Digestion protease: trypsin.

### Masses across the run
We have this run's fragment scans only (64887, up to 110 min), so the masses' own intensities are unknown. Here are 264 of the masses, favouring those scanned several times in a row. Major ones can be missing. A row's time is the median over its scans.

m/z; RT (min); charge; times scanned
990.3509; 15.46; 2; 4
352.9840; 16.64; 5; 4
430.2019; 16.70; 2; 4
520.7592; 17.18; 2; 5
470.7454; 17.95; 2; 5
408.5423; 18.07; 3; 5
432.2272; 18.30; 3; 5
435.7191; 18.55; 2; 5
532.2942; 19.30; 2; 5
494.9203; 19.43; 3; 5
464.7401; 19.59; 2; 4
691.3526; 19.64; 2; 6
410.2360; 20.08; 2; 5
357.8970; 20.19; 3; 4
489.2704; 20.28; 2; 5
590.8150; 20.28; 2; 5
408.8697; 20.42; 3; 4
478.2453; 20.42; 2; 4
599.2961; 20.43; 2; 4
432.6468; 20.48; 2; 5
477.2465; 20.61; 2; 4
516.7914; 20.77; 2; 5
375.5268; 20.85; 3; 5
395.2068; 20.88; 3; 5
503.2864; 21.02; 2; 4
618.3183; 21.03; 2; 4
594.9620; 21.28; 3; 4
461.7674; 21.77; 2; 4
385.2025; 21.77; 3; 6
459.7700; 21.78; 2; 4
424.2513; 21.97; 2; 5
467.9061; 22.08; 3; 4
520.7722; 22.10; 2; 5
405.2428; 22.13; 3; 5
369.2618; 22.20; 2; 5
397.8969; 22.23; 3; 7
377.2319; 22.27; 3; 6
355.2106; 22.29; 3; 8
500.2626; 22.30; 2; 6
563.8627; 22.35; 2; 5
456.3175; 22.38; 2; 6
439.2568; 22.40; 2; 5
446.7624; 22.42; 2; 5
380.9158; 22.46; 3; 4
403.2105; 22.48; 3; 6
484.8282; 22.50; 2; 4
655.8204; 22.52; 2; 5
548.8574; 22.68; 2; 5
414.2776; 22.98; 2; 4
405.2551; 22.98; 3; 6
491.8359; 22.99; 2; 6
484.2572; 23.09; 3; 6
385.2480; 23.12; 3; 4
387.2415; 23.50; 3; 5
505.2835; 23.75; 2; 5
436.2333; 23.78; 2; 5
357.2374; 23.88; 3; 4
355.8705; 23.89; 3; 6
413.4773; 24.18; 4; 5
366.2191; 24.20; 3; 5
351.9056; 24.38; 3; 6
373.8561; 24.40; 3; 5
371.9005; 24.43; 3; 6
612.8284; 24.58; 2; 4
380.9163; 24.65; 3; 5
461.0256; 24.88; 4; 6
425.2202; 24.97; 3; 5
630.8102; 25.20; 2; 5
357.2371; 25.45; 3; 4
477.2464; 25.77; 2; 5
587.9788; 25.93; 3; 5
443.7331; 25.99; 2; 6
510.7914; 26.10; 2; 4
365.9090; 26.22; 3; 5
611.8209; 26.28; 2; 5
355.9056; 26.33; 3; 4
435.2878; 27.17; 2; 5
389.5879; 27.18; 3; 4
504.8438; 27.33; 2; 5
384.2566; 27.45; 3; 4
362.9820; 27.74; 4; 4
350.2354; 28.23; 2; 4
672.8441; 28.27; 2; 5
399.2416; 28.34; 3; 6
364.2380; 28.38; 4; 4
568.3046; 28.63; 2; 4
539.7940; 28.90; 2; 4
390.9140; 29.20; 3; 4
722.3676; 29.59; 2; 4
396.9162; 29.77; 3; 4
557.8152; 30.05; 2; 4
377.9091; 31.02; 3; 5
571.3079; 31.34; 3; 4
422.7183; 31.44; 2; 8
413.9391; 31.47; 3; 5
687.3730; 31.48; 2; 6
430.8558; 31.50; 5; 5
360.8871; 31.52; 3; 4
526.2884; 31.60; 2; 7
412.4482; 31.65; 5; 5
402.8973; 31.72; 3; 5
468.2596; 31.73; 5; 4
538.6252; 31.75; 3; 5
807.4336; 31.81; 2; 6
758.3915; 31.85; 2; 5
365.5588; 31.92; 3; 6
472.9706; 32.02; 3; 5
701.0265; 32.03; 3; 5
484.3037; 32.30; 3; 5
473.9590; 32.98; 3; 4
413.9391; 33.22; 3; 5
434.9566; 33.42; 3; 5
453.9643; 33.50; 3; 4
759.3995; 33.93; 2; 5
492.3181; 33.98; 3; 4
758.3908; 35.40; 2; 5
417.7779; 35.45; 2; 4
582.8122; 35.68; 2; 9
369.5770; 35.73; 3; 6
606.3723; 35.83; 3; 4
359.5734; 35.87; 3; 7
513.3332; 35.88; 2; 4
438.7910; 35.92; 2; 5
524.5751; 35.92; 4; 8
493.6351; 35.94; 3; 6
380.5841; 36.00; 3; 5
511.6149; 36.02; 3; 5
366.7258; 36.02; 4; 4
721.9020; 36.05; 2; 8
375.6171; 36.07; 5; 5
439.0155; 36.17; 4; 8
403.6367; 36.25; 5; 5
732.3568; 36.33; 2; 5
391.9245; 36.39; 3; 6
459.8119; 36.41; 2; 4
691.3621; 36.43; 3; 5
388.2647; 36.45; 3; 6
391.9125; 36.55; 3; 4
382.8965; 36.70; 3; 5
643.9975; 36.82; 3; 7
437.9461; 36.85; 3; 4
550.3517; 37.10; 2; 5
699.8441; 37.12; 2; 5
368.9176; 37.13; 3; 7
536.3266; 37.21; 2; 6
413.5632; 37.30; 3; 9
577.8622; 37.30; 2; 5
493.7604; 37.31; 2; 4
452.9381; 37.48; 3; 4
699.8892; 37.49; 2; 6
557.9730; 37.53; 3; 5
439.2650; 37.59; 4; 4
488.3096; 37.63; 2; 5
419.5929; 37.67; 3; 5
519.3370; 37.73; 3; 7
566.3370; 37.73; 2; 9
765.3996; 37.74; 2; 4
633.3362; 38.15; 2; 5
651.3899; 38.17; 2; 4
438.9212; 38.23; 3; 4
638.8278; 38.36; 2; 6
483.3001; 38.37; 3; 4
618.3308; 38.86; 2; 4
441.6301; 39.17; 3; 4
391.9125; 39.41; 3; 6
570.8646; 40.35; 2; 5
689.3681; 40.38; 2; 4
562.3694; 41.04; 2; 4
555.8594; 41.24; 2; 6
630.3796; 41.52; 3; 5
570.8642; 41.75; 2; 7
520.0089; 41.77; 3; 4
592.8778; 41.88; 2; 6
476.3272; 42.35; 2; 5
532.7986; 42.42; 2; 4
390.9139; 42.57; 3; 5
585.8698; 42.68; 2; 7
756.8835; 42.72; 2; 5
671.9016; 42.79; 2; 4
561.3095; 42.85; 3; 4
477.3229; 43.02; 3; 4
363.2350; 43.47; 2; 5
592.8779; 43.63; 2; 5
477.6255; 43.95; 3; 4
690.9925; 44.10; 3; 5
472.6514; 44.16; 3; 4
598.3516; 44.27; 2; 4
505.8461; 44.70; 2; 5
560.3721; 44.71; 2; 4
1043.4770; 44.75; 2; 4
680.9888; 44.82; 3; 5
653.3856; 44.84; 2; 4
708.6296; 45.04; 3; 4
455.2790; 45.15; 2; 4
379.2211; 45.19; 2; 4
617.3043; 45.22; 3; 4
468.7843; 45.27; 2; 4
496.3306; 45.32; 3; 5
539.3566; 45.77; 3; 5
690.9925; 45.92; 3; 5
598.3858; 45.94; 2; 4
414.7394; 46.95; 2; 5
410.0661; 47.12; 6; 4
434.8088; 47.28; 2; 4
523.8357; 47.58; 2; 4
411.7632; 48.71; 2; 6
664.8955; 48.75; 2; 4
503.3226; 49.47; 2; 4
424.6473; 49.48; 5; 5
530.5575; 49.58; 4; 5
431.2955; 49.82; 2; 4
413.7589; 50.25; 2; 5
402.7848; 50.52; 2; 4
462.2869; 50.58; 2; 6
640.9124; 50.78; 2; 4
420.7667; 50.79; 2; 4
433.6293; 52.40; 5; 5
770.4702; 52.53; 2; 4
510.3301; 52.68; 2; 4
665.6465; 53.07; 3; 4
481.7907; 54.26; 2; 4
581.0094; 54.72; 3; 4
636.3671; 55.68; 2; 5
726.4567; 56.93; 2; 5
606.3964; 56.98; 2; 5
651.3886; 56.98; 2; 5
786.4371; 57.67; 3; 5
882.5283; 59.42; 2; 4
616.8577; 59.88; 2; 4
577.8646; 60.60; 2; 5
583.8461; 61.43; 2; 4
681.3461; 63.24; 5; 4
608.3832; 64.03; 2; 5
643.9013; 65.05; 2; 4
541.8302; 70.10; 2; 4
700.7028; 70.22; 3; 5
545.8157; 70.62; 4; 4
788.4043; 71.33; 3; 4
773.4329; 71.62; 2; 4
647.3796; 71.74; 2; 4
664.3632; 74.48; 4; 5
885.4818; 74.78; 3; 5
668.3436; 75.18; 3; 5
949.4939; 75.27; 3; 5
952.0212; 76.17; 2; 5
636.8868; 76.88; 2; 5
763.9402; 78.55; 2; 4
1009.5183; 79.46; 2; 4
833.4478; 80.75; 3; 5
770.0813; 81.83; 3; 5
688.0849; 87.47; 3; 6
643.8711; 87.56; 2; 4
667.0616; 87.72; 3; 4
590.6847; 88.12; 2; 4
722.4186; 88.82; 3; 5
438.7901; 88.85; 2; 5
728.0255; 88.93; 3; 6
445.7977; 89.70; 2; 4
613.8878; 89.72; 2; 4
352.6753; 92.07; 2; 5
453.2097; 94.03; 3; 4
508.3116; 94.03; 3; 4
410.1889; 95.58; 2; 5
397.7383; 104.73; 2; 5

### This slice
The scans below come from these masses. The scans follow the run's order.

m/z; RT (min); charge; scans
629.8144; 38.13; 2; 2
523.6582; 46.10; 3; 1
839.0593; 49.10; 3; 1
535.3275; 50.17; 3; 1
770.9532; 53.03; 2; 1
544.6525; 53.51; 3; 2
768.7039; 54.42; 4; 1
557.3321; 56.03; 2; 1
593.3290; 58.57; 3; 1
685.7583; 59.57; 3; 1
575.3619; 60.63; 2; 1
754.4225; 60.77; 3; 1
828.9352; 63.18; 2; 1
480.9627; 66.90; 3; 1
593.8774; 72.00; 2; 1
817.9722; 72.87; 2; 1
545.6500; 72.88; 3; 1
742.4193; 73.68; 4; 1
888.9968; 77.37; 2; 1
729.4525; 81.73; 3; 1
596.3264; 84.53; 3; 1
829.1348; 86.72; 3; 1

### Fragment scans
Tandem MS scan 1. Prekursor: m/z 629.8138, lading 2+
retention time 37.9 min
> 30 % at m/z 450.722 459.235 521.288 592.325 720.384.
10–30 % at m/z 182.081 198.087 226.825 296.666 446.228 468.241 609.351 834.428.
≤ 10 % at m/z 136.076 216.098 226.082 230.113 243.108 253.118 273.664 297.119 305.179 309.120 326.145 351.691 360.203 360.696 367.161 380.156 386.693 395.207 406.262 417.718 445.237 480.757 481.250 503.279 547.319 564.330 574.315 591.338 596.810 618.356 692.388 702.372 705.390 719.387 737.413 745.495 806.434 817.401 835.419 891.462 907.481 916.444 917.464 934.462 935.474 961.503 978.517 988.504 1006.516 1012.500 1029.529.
Interpretation: [TMTpro]-TDAQNTAAY - very high, 99%
Annotation:
y1 182.081
y2 253.118
b1 406.262
b2 521.288
b3 592.325
b4 720.384
b5 834.428
b6 935.474
b7 1006.516
b2-H2O 503.279
b3-H2O 574.315
b4-H2O 702.372
b5-NH3 817.401
b6-H2O 917.464
b7-H2O 988.504
a3 564.330
a4 692.388
a5 806.434
a6 907.481
a7 978.517
int. NT-H2O 198.087
int. NT 216.098
int. QN 243.108
immonium Y 136.076

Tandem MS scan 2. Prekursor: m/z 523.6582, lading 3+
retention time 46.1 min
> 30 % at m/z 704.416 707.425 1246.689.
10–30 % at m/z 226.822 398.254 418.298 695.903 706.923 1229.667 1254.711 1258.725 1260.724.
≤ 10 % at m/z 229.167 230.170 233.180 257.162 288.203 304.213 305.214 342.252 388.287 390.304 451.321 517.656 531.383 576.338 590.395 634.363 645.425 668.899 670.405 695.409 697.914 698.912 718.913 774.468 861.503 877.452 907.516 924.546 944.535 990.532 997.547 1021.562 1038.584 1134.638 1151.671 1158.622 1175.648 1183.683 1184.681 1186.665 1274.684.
Interpretation: [TMTpro]-LINESTK[TMTpro]R - very high, 99%
Annotation:
y2²⁺ 304.213
y4²⁺ 398.254
y5 924.546
y6 1038.584
y7 1151.671
y7²⁺ 576.338
b1 418.298
b2 531.383
b3 645.425
b4 774.468
b5 861.503
y2-NH3 590.395
y5-NH3 907.516
y6-NH3 1021.562
y7-NH3 1134.638
b6-H2O 944.535
a1 390.304
prec-H2O³⁺ 517.656
intact tag 305.214

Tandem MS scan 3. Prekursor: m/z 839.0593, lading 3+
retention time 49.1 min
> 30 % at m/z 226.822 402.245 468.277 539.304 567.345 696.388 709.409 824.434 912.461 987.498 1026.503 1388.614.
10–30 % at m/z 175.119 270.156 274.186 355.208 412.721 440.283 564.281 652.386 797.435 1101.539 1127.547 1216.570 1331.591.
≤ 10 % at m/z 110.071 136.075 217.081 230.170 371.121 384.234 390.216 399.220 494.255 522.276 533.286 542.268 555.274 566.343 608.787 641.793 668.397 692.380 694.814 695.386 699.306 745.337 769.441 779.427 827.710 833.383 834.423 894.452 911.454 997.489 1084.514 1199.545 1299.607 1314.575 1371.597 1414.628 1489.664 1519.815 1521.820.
Interpretation: [TMTpro]-YVETDNTGDDNYDGLHQVR - very high, 99%
Annotation:
y1 175.119
y2 274.186
y3 402.245
y4 539.304
y4²⁺ 270.156
y5 652.386
y6 709.409
y6²⁺ 355.208
y7 824.434
y7²⁺ 412.721
y8 987.498
y8²⁺ 494.255
y9 1101.539
y10 1216.570
y10²⁺ 608.787
y11 1331.591
y12 1388.614
y12²⁺ 694.814
y13 1489.664
y13²⁺ 745.337
b1 468.277
b2 567.345
b3 696.388
b4 797.435
b5 912.461
b6 1026.503
b7 1127.547
b9 1299.607
b10 1414.628
y3-H2O 384.234
y4-NH3 522.276
y6-NH3 692.380
y9-NH3 1084.514
y9-H2O²⁺ 542.268
y10-NH3 1199.545
y11-NH3 1314.575
y12-NH3 1371.597
b4-H2O 779.427
b5-H2O 894.452
a1 440.283
a3 668.397
a4 769.441
prec-NH3³⁺ 833.383
int. TD 217.081
immonium H 110.071
immonium Y 136.075

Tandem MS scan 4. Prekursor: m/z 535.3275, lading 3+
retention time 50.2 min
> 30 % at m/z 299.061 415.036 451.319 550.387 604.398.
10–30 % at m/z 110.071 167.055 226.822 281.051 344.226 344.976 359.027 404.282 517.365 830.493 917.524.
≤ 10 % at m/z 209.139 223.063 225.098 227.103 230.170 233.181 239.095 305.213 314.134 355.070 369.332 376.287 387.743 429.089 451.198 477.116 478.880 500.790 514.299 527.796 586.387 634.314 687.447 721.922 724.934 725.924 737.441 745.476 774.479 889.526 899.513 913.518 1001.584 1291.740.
Interpretation: [TMTpro]-VLSPESHVK[TMTpro] - very high, 99%
Annotation:
y1 451.319
y2 550.387
y3 687.447
y3²⁺ 344.226
y4 774.479
y4²⁺ 387.743
y6²⁺ 500.790
b1 404.282
b2 517.365
b3 604.398
b5 830.493
b6 917.524
b7²⁺ 527.796
b3-H2O 586.387
b6-H2O 899.513
a1 376.287
a6 889.526
int. SH 225.098
int. PE 227.103
int. SPE 314.134
immonium H 110.071
intact tag 305.213

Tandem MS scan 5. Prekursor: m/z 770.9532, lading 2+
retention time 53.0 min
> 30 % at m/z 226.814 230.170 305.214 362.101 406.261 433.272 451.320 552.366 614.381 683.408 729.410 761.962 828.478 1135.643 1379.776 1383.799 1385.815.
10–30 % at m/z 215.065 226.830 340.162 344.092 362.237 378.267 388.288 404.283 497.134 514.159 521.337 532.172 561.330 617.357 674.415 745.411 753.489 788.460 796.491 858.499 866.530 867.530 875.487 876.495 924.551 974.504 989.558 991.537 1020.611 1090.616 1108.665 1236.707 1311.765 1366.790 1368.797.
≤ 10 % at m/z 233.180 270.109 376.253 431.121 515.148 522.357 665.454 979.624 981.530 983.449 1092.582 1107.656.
Interpretation: [TMTpro]-TPNGAIMTK[TMTpro] - very high, 99%
Annotation:
y1 451.320
y2 552.366
y3 683.408
y4 796.491
y5 867.530
y6 924.551
y8 1135.643
b1 406.261
b3 617.357
b5 745.411
b6 858.499
a1 378.267
int. PNGA 340.162
intact tag 305.214
Another precursor seems to contribute: [TMTpro]-QQLNSLTK[TMTpro] (2+, m/z 770.47): b2 561.330, y3 665.454, b3 674.415, b4 788.460, y5 866.530, b5 875.487

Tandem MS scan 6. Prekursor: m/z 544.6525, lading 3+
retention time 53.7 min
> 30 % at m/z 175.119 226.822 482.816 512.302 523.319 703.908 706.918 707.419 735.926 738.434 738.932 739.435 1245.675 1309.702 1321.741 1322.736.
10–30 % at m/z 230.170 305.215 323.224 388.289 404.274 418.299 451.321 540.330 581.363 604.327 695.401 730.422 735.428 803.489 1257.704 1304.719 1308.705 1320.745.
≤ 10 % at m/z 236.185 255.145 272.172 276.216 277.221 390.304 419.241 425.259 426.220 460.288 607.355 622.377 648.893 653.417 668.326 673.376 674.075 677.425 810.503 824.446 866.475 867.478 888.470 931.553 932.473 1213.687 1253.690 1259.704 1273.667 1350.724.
Interpretation: [TMTpro]-M[Oxidation]TDIK[TMTpro]FPR - high, 90%
Annotation:
y1 175.119
y2 272.172
y3 419.241
y5²⁺ 482.816
y6²⁺ 540.330
b3 668.326
b5²⁺ 607.355
y2-NH3 255.145
b3-CH4SO 604.327
prec-CH4SO³⁺ 523.319
intact tag 305.215

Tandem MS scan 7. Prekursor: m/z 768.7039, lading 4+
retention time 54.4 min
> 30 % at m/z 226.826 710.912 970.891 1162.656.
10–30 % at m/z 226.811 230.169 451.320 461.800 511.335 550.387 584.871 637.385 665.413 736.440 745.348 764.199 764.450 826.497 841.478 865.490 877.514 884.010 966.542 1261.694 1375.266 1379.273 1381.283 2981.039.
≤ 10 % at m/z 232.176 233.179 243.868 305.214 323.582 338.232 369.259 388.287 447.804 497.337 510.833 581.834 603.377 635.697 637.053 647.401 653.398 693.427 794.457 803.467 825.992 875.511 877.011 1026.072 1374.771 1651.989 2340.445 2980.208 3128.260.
Interpretation: [TMTpro]-K[TMTpro]NAVFHDGK[TMTpro]PVTAEDVK[TMTpro] - very high, 99%
Annotation:
y1 451.320
y2 550.387
y3 665.413
y4 794.457
y5 865.490
y6 966.542
y8 1162.656
y8²⁺ 581.834
y10 1651.989
y10²⁺ 826.497
y11²⁺ 884.010
y13²⁺ 1026.072
b1²⁺ 369.259
b3²⁺ 461.800
b4²⁺ 511.335
b5²⁺ 584.871
b6²⁺ 653.398
b7²⁺ 710.912
b9³⁺ 637.385
b12³⁺ 736.440
b15³⁺ 841.478
y3-H2O 647.401
prec-H2O⁴⁺ 764.199
prec-NH3⁴⁺ 764.450
intact tag 305.214

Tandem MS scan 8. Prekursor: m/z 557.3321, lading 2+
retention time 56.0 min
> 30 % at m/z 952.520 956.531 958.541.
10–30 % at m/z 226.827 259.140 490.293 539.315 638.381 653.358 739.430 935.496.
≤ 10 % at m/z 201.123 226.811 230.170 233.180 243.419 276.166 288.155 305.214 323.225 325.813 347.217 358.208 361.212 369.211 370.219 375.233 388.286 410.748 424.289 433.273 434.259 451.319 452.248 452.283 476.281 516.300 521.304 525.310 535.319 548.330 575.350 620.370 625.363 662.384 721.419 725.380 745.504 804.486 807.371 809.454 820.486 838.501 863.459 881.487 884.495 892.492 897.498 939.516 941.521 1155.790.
Interpretation: [TMTpro]-FSVTVTR - very high, 99%
Annotation:
y2 276.166
y3 375.233
y4 476.281
y5 575.350
y6 662.384
b1 452.283
b2 539.315
b3 638.381
b4 739.430
b5 838.501
y2-NH3 259.140
y3-NH3 358.208
b2-H2O 521.304
b3-H2O 620.370
b4-H2O 721.419
b5-H2O 820.486
a1 424.289
prec-H2O²⁺ 548.330
int. SVT 288.155
intact tag 305.214

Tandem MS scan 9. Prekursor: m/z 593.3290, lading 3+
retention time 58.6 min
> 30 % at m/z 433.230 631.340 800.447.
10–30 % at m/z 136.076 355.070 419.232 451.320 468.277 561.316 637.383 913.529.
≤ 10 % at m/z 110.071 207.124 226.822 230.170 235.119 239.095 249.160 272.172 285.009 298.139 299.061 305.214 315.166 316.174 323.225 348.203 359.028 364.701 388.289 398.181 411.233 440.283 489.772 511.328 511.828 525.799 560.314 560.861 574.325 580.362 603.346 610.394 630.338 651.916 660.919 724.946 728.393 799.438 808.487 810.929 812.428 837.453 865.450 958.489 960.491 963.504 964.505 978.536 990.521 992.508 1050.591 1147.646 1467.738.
Interpretation: [TMTpro]-YYPHLYGEK[TMTpro] - very high, 99%
Annotation:
y1 451.320
y2 580.362
y3 637.383
y4 800.447
y5 913.529
y6 1050.591
y6²⁺ 525.799
y7 1147.646
y7²⁺ 574.325
b1 468.277
b2 631.340
b3 728.393
b4 865.450
b4²⁺ 433.230
b5 978.536
b5²⁺ 489.772
a1 440.283
a2 603.346
a4 837.453
int. PH-CO 207.124
int. PH 235.119
int. PHL 348.203
int. YPH 398.181
immonium H 110.071
immonium Y 136.076
intact tag 305.214

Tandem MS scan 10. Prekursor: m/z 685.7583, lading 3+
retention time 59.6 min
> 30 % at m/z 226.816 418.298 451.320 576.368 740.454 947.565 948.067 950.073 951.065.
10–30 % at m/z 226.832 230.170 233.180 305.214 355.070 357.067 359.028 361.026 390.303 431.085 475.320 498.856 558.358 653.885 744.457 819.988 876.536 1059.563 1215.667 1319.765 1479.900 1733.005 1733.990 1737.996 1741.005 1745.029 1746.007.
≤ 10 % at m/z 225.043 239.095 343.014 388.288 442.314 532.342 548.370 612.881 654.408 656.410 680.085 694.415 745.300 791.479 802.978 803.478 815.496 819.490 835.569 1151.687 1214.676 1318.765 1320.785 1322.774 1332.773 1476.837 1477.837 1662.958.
Interpretation: [TMTpro]-LGTPAAEDLK[TMTpro]K[TMTpro] - very high, 99%
Annotation:
y1 451.320
y2²⁺ 442.314
y3²⁺ 498.856
y6²⁺ 656.410
y8 1479.900
y8²⁺ 740.454
y10²⁺ 819.490
b1 418.298
b2 475.320
b3 576.368
b5 744.457
b6 815.496
b8 1059.563
b10²⁺ 802.978
b3-H2O 558.358
a1 390.303
a3 548.370
prec-NH3³⁺ 680.085
intact tag 305.214
b10²⁺ isotope 803.478

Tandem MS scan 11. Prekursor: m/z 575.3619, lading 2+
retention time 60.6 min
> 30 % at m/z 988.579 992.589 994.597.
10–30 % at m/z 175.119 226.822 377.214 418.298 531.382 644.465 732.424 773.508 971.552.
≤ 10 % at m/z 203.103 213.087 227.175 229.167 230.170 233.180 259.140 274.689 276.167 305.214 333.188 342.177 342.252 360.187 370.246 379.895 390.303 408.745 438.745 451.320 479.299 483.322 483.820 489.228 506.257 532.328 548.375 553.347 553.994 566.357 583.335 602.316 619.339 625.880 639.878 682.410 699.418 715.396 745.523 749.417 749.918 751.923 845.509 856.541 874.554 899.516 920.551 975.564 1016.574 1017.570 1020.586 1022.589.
Interpretation: [TMTpro]-IILETTR - very high, 99%
Annotation:
y1 175.119
y2 276.167
y3 377.214
y4 506.257
y5 619.339
y6 732.424
b1 418.298
b2 531.382
b3 644.465
b4 773.508
b5 874.554
y2-NH3 259.140
y3-NH3 360.187
y4-NH3 489.228
y5-NH3 602.316
y6-NH3 715.396
b5-H2O 856.541
a1 390.303
prec-H2O²⁺ 566.357
intact tag 305.214

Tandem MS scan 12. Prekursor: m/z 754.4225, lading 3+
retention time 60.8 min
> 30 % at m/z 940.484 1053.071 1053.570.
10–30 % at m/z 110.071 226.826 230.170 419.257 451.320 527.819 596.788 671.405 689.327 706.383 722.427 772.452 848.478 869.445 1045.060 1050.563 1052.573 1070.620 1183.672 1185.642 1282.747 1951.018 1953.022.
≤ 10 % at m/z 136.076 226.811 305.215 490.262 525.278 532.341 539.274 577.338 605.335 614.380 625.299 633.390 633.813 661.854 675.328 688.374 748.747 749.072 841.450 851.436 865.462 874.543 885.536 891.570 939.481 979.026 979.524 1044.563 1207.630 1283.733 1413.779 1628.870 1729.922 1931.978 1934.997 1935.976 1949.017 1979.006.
Interpretation: [TMTpro]-NLTSQMVEYGQVK[TMTpro]R - very high, 99%
Annotation:
y5 891.570
y6²⁺ 527.819
y7 1183.672
y8 1282.747
y9 1413.779
y11 1628.870
y12 1729.922
y12²⁺ 865.462
b1 419.257
b2 532.341
b3 633.390
b5 848.478
b6 979.524
b8 1207.630
y5-NH3 874.543
prec-NH3³⁺ 748.747
immonium Y 136.076
intact tag 305.215

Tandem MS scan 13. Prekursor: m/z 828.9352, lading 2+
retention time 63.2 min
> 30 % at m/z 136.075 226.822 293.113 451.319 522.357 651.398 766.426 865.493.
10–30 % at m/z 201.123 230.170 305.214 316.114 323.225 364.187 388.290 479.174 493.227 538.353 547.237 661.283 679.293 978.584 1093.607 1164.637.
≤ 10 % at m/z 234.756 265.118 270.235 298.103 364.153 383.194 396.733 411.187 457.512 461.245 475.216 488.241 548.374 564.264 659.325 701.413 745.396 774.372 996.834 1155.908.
Interpretation: SLYEADLVDEAK[TMTpro] - very high, 99%
Annotation:
y1 451.319
y2 522.357
y3 651.398
y4 766.426
y5 865.493
y6 978.584
y7 1093.607
y8 1164.637
b2 201.123
b3 364.187
b4 493.227
b5 564.264
b6 679.293
b4-H2O 475.216
b6-H2O 661.283
b7-H2O 774.372
int. YE-CO 265.118
int. YE 293.113
int. EAD-H2O 298.103
int. EAD 316.114
int. YEA 364.153
int. YEAD 479.174
immonium Y 136.075
intact tag 305.214

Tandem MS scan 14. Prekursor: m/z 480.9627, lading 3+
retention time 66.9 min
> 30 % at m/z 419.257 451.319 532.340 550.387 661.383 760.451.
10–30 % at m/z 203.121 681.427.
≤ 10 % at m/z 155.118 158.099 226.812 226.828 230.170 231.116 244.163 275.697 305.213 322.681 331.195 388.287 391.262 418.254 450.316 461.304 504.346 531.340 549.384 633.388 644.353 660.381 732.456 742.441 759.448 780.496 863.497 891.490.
Interpretation: [TMTpro]-NLEVMVK[TMTpro] - very high, 99%
Annotation:
y1 451.319
y2 550.387
y2²⁺ 275.697
y3 681.427
y4 780.496
b1 419.257
b2 532.340
b3 661.383
b4 760.451
b5 891.490
b3-NH3 644.353
b4-H2O 742.441
a1 391.262
a2 504.346
a3 633.388
a4 732.456
a5 863.497
int. VM-CO 203.121
int. VM 231.116
intact tag 305.213

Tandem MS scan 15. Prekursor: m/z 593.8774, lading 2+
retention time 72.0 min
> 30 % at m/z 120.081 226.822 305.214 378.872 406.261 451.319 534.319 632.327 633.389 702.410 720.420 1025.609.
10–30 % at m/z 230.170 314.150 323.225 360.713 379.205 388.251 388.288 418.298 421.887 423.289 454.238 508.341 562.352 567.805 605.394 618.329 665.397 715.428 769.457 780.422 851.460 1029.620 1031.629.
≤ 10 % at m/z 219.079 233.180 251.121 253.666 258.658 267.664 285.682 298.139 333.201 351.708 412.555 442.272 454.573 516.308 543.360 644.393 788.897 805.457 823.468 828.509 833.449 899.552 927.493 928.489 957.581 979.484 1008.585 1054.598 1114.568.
Interpretation: [TMTpro]-LPEALAIR - moderate, 65%; none of these - very low, 35%
Annotation:
y5 543.360
y7 769.457
b1 418.298
b3 644.393
b4 715.428
b5 828.509
b6 899.552
intact tag 305.214

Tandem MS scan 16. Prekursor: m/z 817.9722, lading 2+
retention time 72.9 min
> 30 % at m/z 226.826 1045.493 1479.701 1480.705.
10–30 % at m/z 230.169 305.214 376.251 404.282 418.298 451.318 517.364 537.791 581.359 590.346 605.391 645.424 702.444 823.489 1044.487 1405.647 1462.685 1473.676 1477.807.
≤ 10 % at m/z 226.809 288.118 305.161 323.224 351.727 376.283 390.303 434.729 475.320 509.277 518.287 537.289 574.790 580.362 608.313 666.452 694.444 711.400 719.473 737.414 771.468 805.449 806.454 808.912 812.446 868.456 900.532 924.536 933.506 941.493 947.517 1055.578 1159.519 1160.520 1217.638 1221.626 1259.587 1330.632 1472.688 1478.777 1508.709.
Interpretation: [TMTpro]-LYIETMEK[TMTpro] - very high, 99%
Annotation:
y1 451.318
y2 580.362
y3 711.400
y4 812.446
y5 941.493
y7 1217.638
b1 418.298
b2 581.359
b3 694.444
b4 823.489
b5 924.536
b6 1055.578
a1 390.303
a3 666.452
intact tag 305.214
Another precursor seems to contribute: [TMTpro]-AVDFMASSQAFR (2+, m/z 817.42): b2 475.320, b3 590.346, y5 608.313, b4 737.414, b5 868.456, y9 1044.487, y10 1159.519

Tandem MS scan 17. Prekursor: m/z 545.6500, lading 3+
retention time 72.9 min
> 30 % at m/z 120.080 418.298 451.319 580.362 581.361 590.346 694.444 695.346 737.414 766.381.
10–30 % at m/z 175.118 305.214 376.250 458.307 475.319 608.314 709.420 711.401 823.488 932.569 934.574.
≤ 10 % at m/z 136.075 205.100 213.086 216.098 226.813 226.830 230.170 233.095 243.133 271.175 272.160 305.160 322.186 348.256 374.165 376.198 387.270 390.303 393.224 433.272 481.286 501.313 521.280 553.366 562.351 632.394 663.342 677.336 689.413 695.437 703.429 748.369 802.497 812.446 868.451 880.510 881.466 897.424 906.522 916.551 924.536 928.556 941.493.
Same neutral mass as scan 16, in a different charge state and at about the same time. Shared peaks include scan 16's b3, b4, b5, y1, y2, y3, y4 and y5.
Interpretation: [TMTpro]-LYIETMEK[TMTpro] - very high, 99%
Annotation:
y1 451.319
y2 580.362
y3 711.401
y4 812.446
y5 941.493
b1 418.298
b2 581.361
b3 694.444
b4 823.488
b5 924.536
y2-H2O 562.351
b5-H2O 906.522
a1 390.303
a2 553.366
immonium Y 136.075
intact tag 305.214
Another precursor seems to contribute: [TMTpro]-AVDFMASSQAFR (3+, m/z 545.28): y1 175.118, y2 322.186, y3 393.224, b2 475.319, y4 521.280, b3 590.346, y5 608.314, y6 695.346, b4 737.414, y7 766.381, b5 868.451, y8 897.424

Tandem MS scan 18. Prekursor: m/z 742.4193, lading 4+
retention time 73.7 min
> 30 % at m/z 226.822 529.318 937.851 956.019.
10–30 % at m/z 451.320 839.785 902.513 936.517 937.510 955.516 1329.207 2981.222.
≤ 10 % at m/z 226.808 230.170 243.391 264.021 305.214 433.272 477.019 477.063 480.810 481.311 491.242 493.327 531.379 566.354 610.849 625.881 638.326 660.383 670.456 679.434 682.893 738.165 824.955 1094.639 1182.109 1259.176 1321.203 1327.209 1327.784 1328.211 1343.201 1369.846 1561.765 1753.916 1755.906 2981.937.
Interpretation: [TMTpro]-IIRPSAN[Deamidated]YVGPEDRPFVALDK[TMTpro] - high, 85%; none of these - very low, 15%
Annotation:
y1 451.320
y3 679.434
y9²⁺ 682.893
y14²⁺ 955.516
b2 531.379
b7²⁺ 529.318
b8²⁺ 610.849
b9²⁺ 660.383
b14²⁺ 937.510
b3-NH3 670.456
prec-NH3⁴⁺ 738.165
intact tag 305.214
y14²⁺ isotope 956.019

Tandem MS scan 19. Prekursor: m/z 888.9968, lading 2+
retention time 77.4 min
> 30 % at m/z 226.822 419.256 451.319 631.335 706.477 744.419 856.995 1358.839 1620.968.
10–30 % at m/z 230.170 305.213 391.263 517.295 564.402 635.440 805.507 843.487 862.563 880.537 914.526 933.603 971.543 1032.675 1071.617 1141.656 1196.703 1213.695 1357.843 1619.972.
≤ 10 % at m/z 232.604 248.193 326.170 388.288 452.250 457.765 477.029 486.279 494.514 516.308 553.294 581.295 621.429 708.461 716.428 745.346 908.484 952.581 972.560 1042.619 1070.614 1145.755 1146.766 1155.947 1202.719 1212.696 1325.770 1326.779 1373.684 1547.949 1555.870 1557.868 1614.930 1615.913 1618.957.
Interpretation: [TMTpro]-M[Oxidation]EPFFPSGLK[TMTpro] - high, 90%
Annotation:
y1 451.319
y2 564.402
y3 621.429
y4 708.461
y5 805.507
y6 952.581
y8 1196.703
b1 452.250
b2 581.295
b2-CH4SO 517.295
b5-CH4SO 908.484
a2 553.294
prec-CH4SO²⁺ 856.995
intact tag 305.213
Another precursor seems to contribute: [TMTpro]-NPDIVAGVAALK[TMTpro] (2+, m/z 888.55): b2 516.308, b3 631.335, y3 635.440, y4 706.477, b4 744.419, b5 843.487, b6 914.526, y7 933.603, y8 1032.675, b8 1070.614, b9 1141.656, y9 1145.755, b10 1212.696, b11 1325.770, y11 1357.843

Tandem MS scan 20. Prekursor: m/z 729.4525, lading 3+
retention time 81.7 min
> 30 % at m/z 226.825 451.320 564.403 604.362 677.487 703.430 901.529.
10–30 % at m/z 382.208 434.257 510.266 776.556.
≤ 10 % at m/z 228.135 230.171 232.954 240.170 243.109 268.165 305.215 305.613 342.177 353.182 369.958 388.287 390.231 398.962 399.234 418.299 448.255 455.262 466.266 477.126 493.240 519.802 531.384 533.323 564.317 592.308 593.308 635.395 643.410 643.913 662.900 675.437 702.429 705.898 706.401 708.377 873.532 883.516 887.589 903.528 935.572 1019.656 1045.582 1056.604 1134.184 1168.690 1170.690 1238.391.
Interpretation: [TMTpro]-EVAVPTPGINQVLIK[TMTpro] - very high, 99%
Annotation:
y1 451.320
y2 564.403
y3 677.487
y4 776.556
y9²⁺ 643.410
b1 434.257
b2 533.323
b3 604.362
b4 703.430
b6 901.529
b9 1168.690
y5-NH3 887.589
b6-H2O 883.516
a4 675.437
a6 873.532
int. IN 228.135
int. NQ 243.109
int. AVP 268.165
int. NQV 342.177
int. PTPG 353.182
int. PGIN 382.208
int. INQV 455.262
int. PTPGI 466.266
int. PGINQ 510.266
intact tag 305.215
y9²⁺ isotope 643.913

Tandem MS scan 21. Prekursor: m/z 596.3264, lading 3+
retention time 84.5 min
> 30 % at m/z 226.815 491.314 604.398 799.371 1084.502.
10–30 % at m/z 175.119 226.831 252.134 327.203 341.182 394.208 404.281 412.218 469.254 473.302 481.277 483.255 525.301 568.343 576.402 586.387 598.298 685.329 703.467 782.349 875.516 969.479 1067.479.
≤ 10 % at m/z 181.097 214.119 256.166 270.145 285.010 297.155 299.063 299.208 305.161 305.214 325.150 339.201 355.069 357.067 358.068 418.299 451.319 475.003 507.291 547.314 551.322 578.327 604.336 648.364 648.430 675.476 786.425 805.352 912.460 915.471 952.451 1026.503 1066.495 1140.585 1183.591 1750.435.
Interpretation: [TMTpro]-VSLVN[Deamidated]GLNSEFFR - very high, 99%
Annotation:
y1 175.119
y3 469.254
y4 598.298
y5 685.329
y6 799.371
y7 912.460
y8 969.479
y9 1084.502
b1 404.281
b2 491.314
b3 604.398
b4 703.467
b6 875.516
y2-NH3 305.161
y6-NH3 782.349
y8-NH3 952.451
y9-H2O 1066.495
y9-NH3 1067.479
b2-H2O 473.302
b3-H2O 586.387
a3 576.402
a4 675.476
intact tag 305.214

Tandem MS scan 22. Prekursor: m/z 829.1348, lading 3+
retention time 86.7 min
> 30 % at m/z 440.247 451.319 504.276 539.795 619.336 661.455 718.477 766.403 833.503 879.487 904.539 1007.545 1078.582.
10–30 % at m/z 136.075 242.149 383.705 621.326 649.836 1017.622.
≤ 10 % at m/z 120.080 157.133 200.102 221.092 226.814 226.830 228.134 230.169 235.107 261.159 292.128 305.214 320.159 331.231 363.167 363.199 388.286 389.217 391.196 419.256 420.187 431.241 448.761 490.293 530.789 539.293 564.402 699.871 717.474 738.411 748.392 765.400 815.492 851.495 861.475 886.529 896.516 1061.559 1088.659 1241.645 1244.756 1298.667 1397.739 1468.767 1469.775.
Interpretation: [TMTpro]-NAEFLQAYGVAIADGPLK[TMTpro] - very high, 99%
Annotation:
y1 451.319
y2 564.402
y3 661.455
y3²⁺ 331.231
y4 718.477
y5 833.503
y6 904.539
y7 1017.622
y8 1088.659
y10 1244.756
b1 419.256
b2 490.293
b3 619.336
b4 766.403
b5 879.487
b6 1007.545
b7 1078.582
b8 1241.645
b9 1298.667
b10 1397.739
b11 1468.767
y5-H2O 815.492
y6-H2O 886.529
y14-H2O²⁺ 851.495
b4-H2O 748.392
b5-H2O 861.475
b7-NH3 1061.559
a4 738.411
int. QA 200.102
int. YG 221.092
int. GVA 228.134
int. AY 235.107
int. LQ 242.149
int. FL 261.159
int. AYG 292.128
int. YGV 320.159
int. QAY 363.167
int. FLQ 389.217
int. AYGV 391.196
int. QAYG 420.187
immonium F 120.080
immonium Y 136.075
intact tag 305.214
b11 isotope 1469.775

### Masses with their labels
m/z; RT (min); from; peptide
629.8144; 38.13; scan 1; [TMTpro]-TDAQNTAAY
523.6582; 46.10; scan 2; [TMTpro]-LINESTK[TMTpro]R
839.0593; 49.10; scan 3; [TMTpro]-YVETDNTGDDNYDGLHQVR
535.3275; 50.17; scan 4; [TMTpro]-VLSPESHVK[TMTpro]
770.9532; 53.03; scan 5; [TMTpro]-TPNGAIMTK[TMTpro]
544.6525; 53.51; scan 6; [TMTpro]-M[Oxidation]TDIK[TMTpro]FPR
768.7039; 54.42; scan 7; [TMTpro]-K[TMTpro]NAVFHDGK[TMTpro]PVTAEDVK[TMTpro]
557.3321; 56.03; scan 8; [TMTpro]-FSVTVTR
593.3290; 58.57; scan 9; [TMTpro]-YYPHLYGEK[TMTpro]
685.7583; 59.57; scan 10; [TMTpro]-LGTPAAEDLK[TMTpro]K[TMTpro]
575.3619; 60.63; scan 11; [TMTpro]-IILETTR
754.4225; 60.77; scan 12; [TMTpro]-NLTSQMVEYGQVK[TMTpro]R
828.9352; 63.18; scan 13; SLYEADLVDEAK[TMTpro]
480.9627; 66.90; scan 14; [TMTpro]-NLEVMVK[TMTpro]
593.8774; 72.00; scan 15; [TMTpro]-LPEALAIR (uncertain)
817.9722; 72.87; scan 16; [TMTpro]-LYIETMEK[TMTpro]
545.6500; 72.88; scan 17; [TMTpro]-LYIETMEK[TMTpro]
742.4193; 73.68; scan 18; [TMTpro]-IIRPSAN[Deamidated]YVGPEDRPFVALDK[TMTpro]
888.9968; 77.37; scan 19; [TMTpro]-M[Oxidation]EPFFPSGLK[TMTpro]
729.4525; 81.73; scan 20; [TMTpro]-EVAVPTPGINQVLIK[TMTpro]
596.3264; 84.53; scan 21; [TMTpro]-VSLVN[Deamidated]GLNSEFFR
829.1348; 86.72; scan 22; [TMTpro]-NAEFLQAYGVAIADGPLK[TMTpro]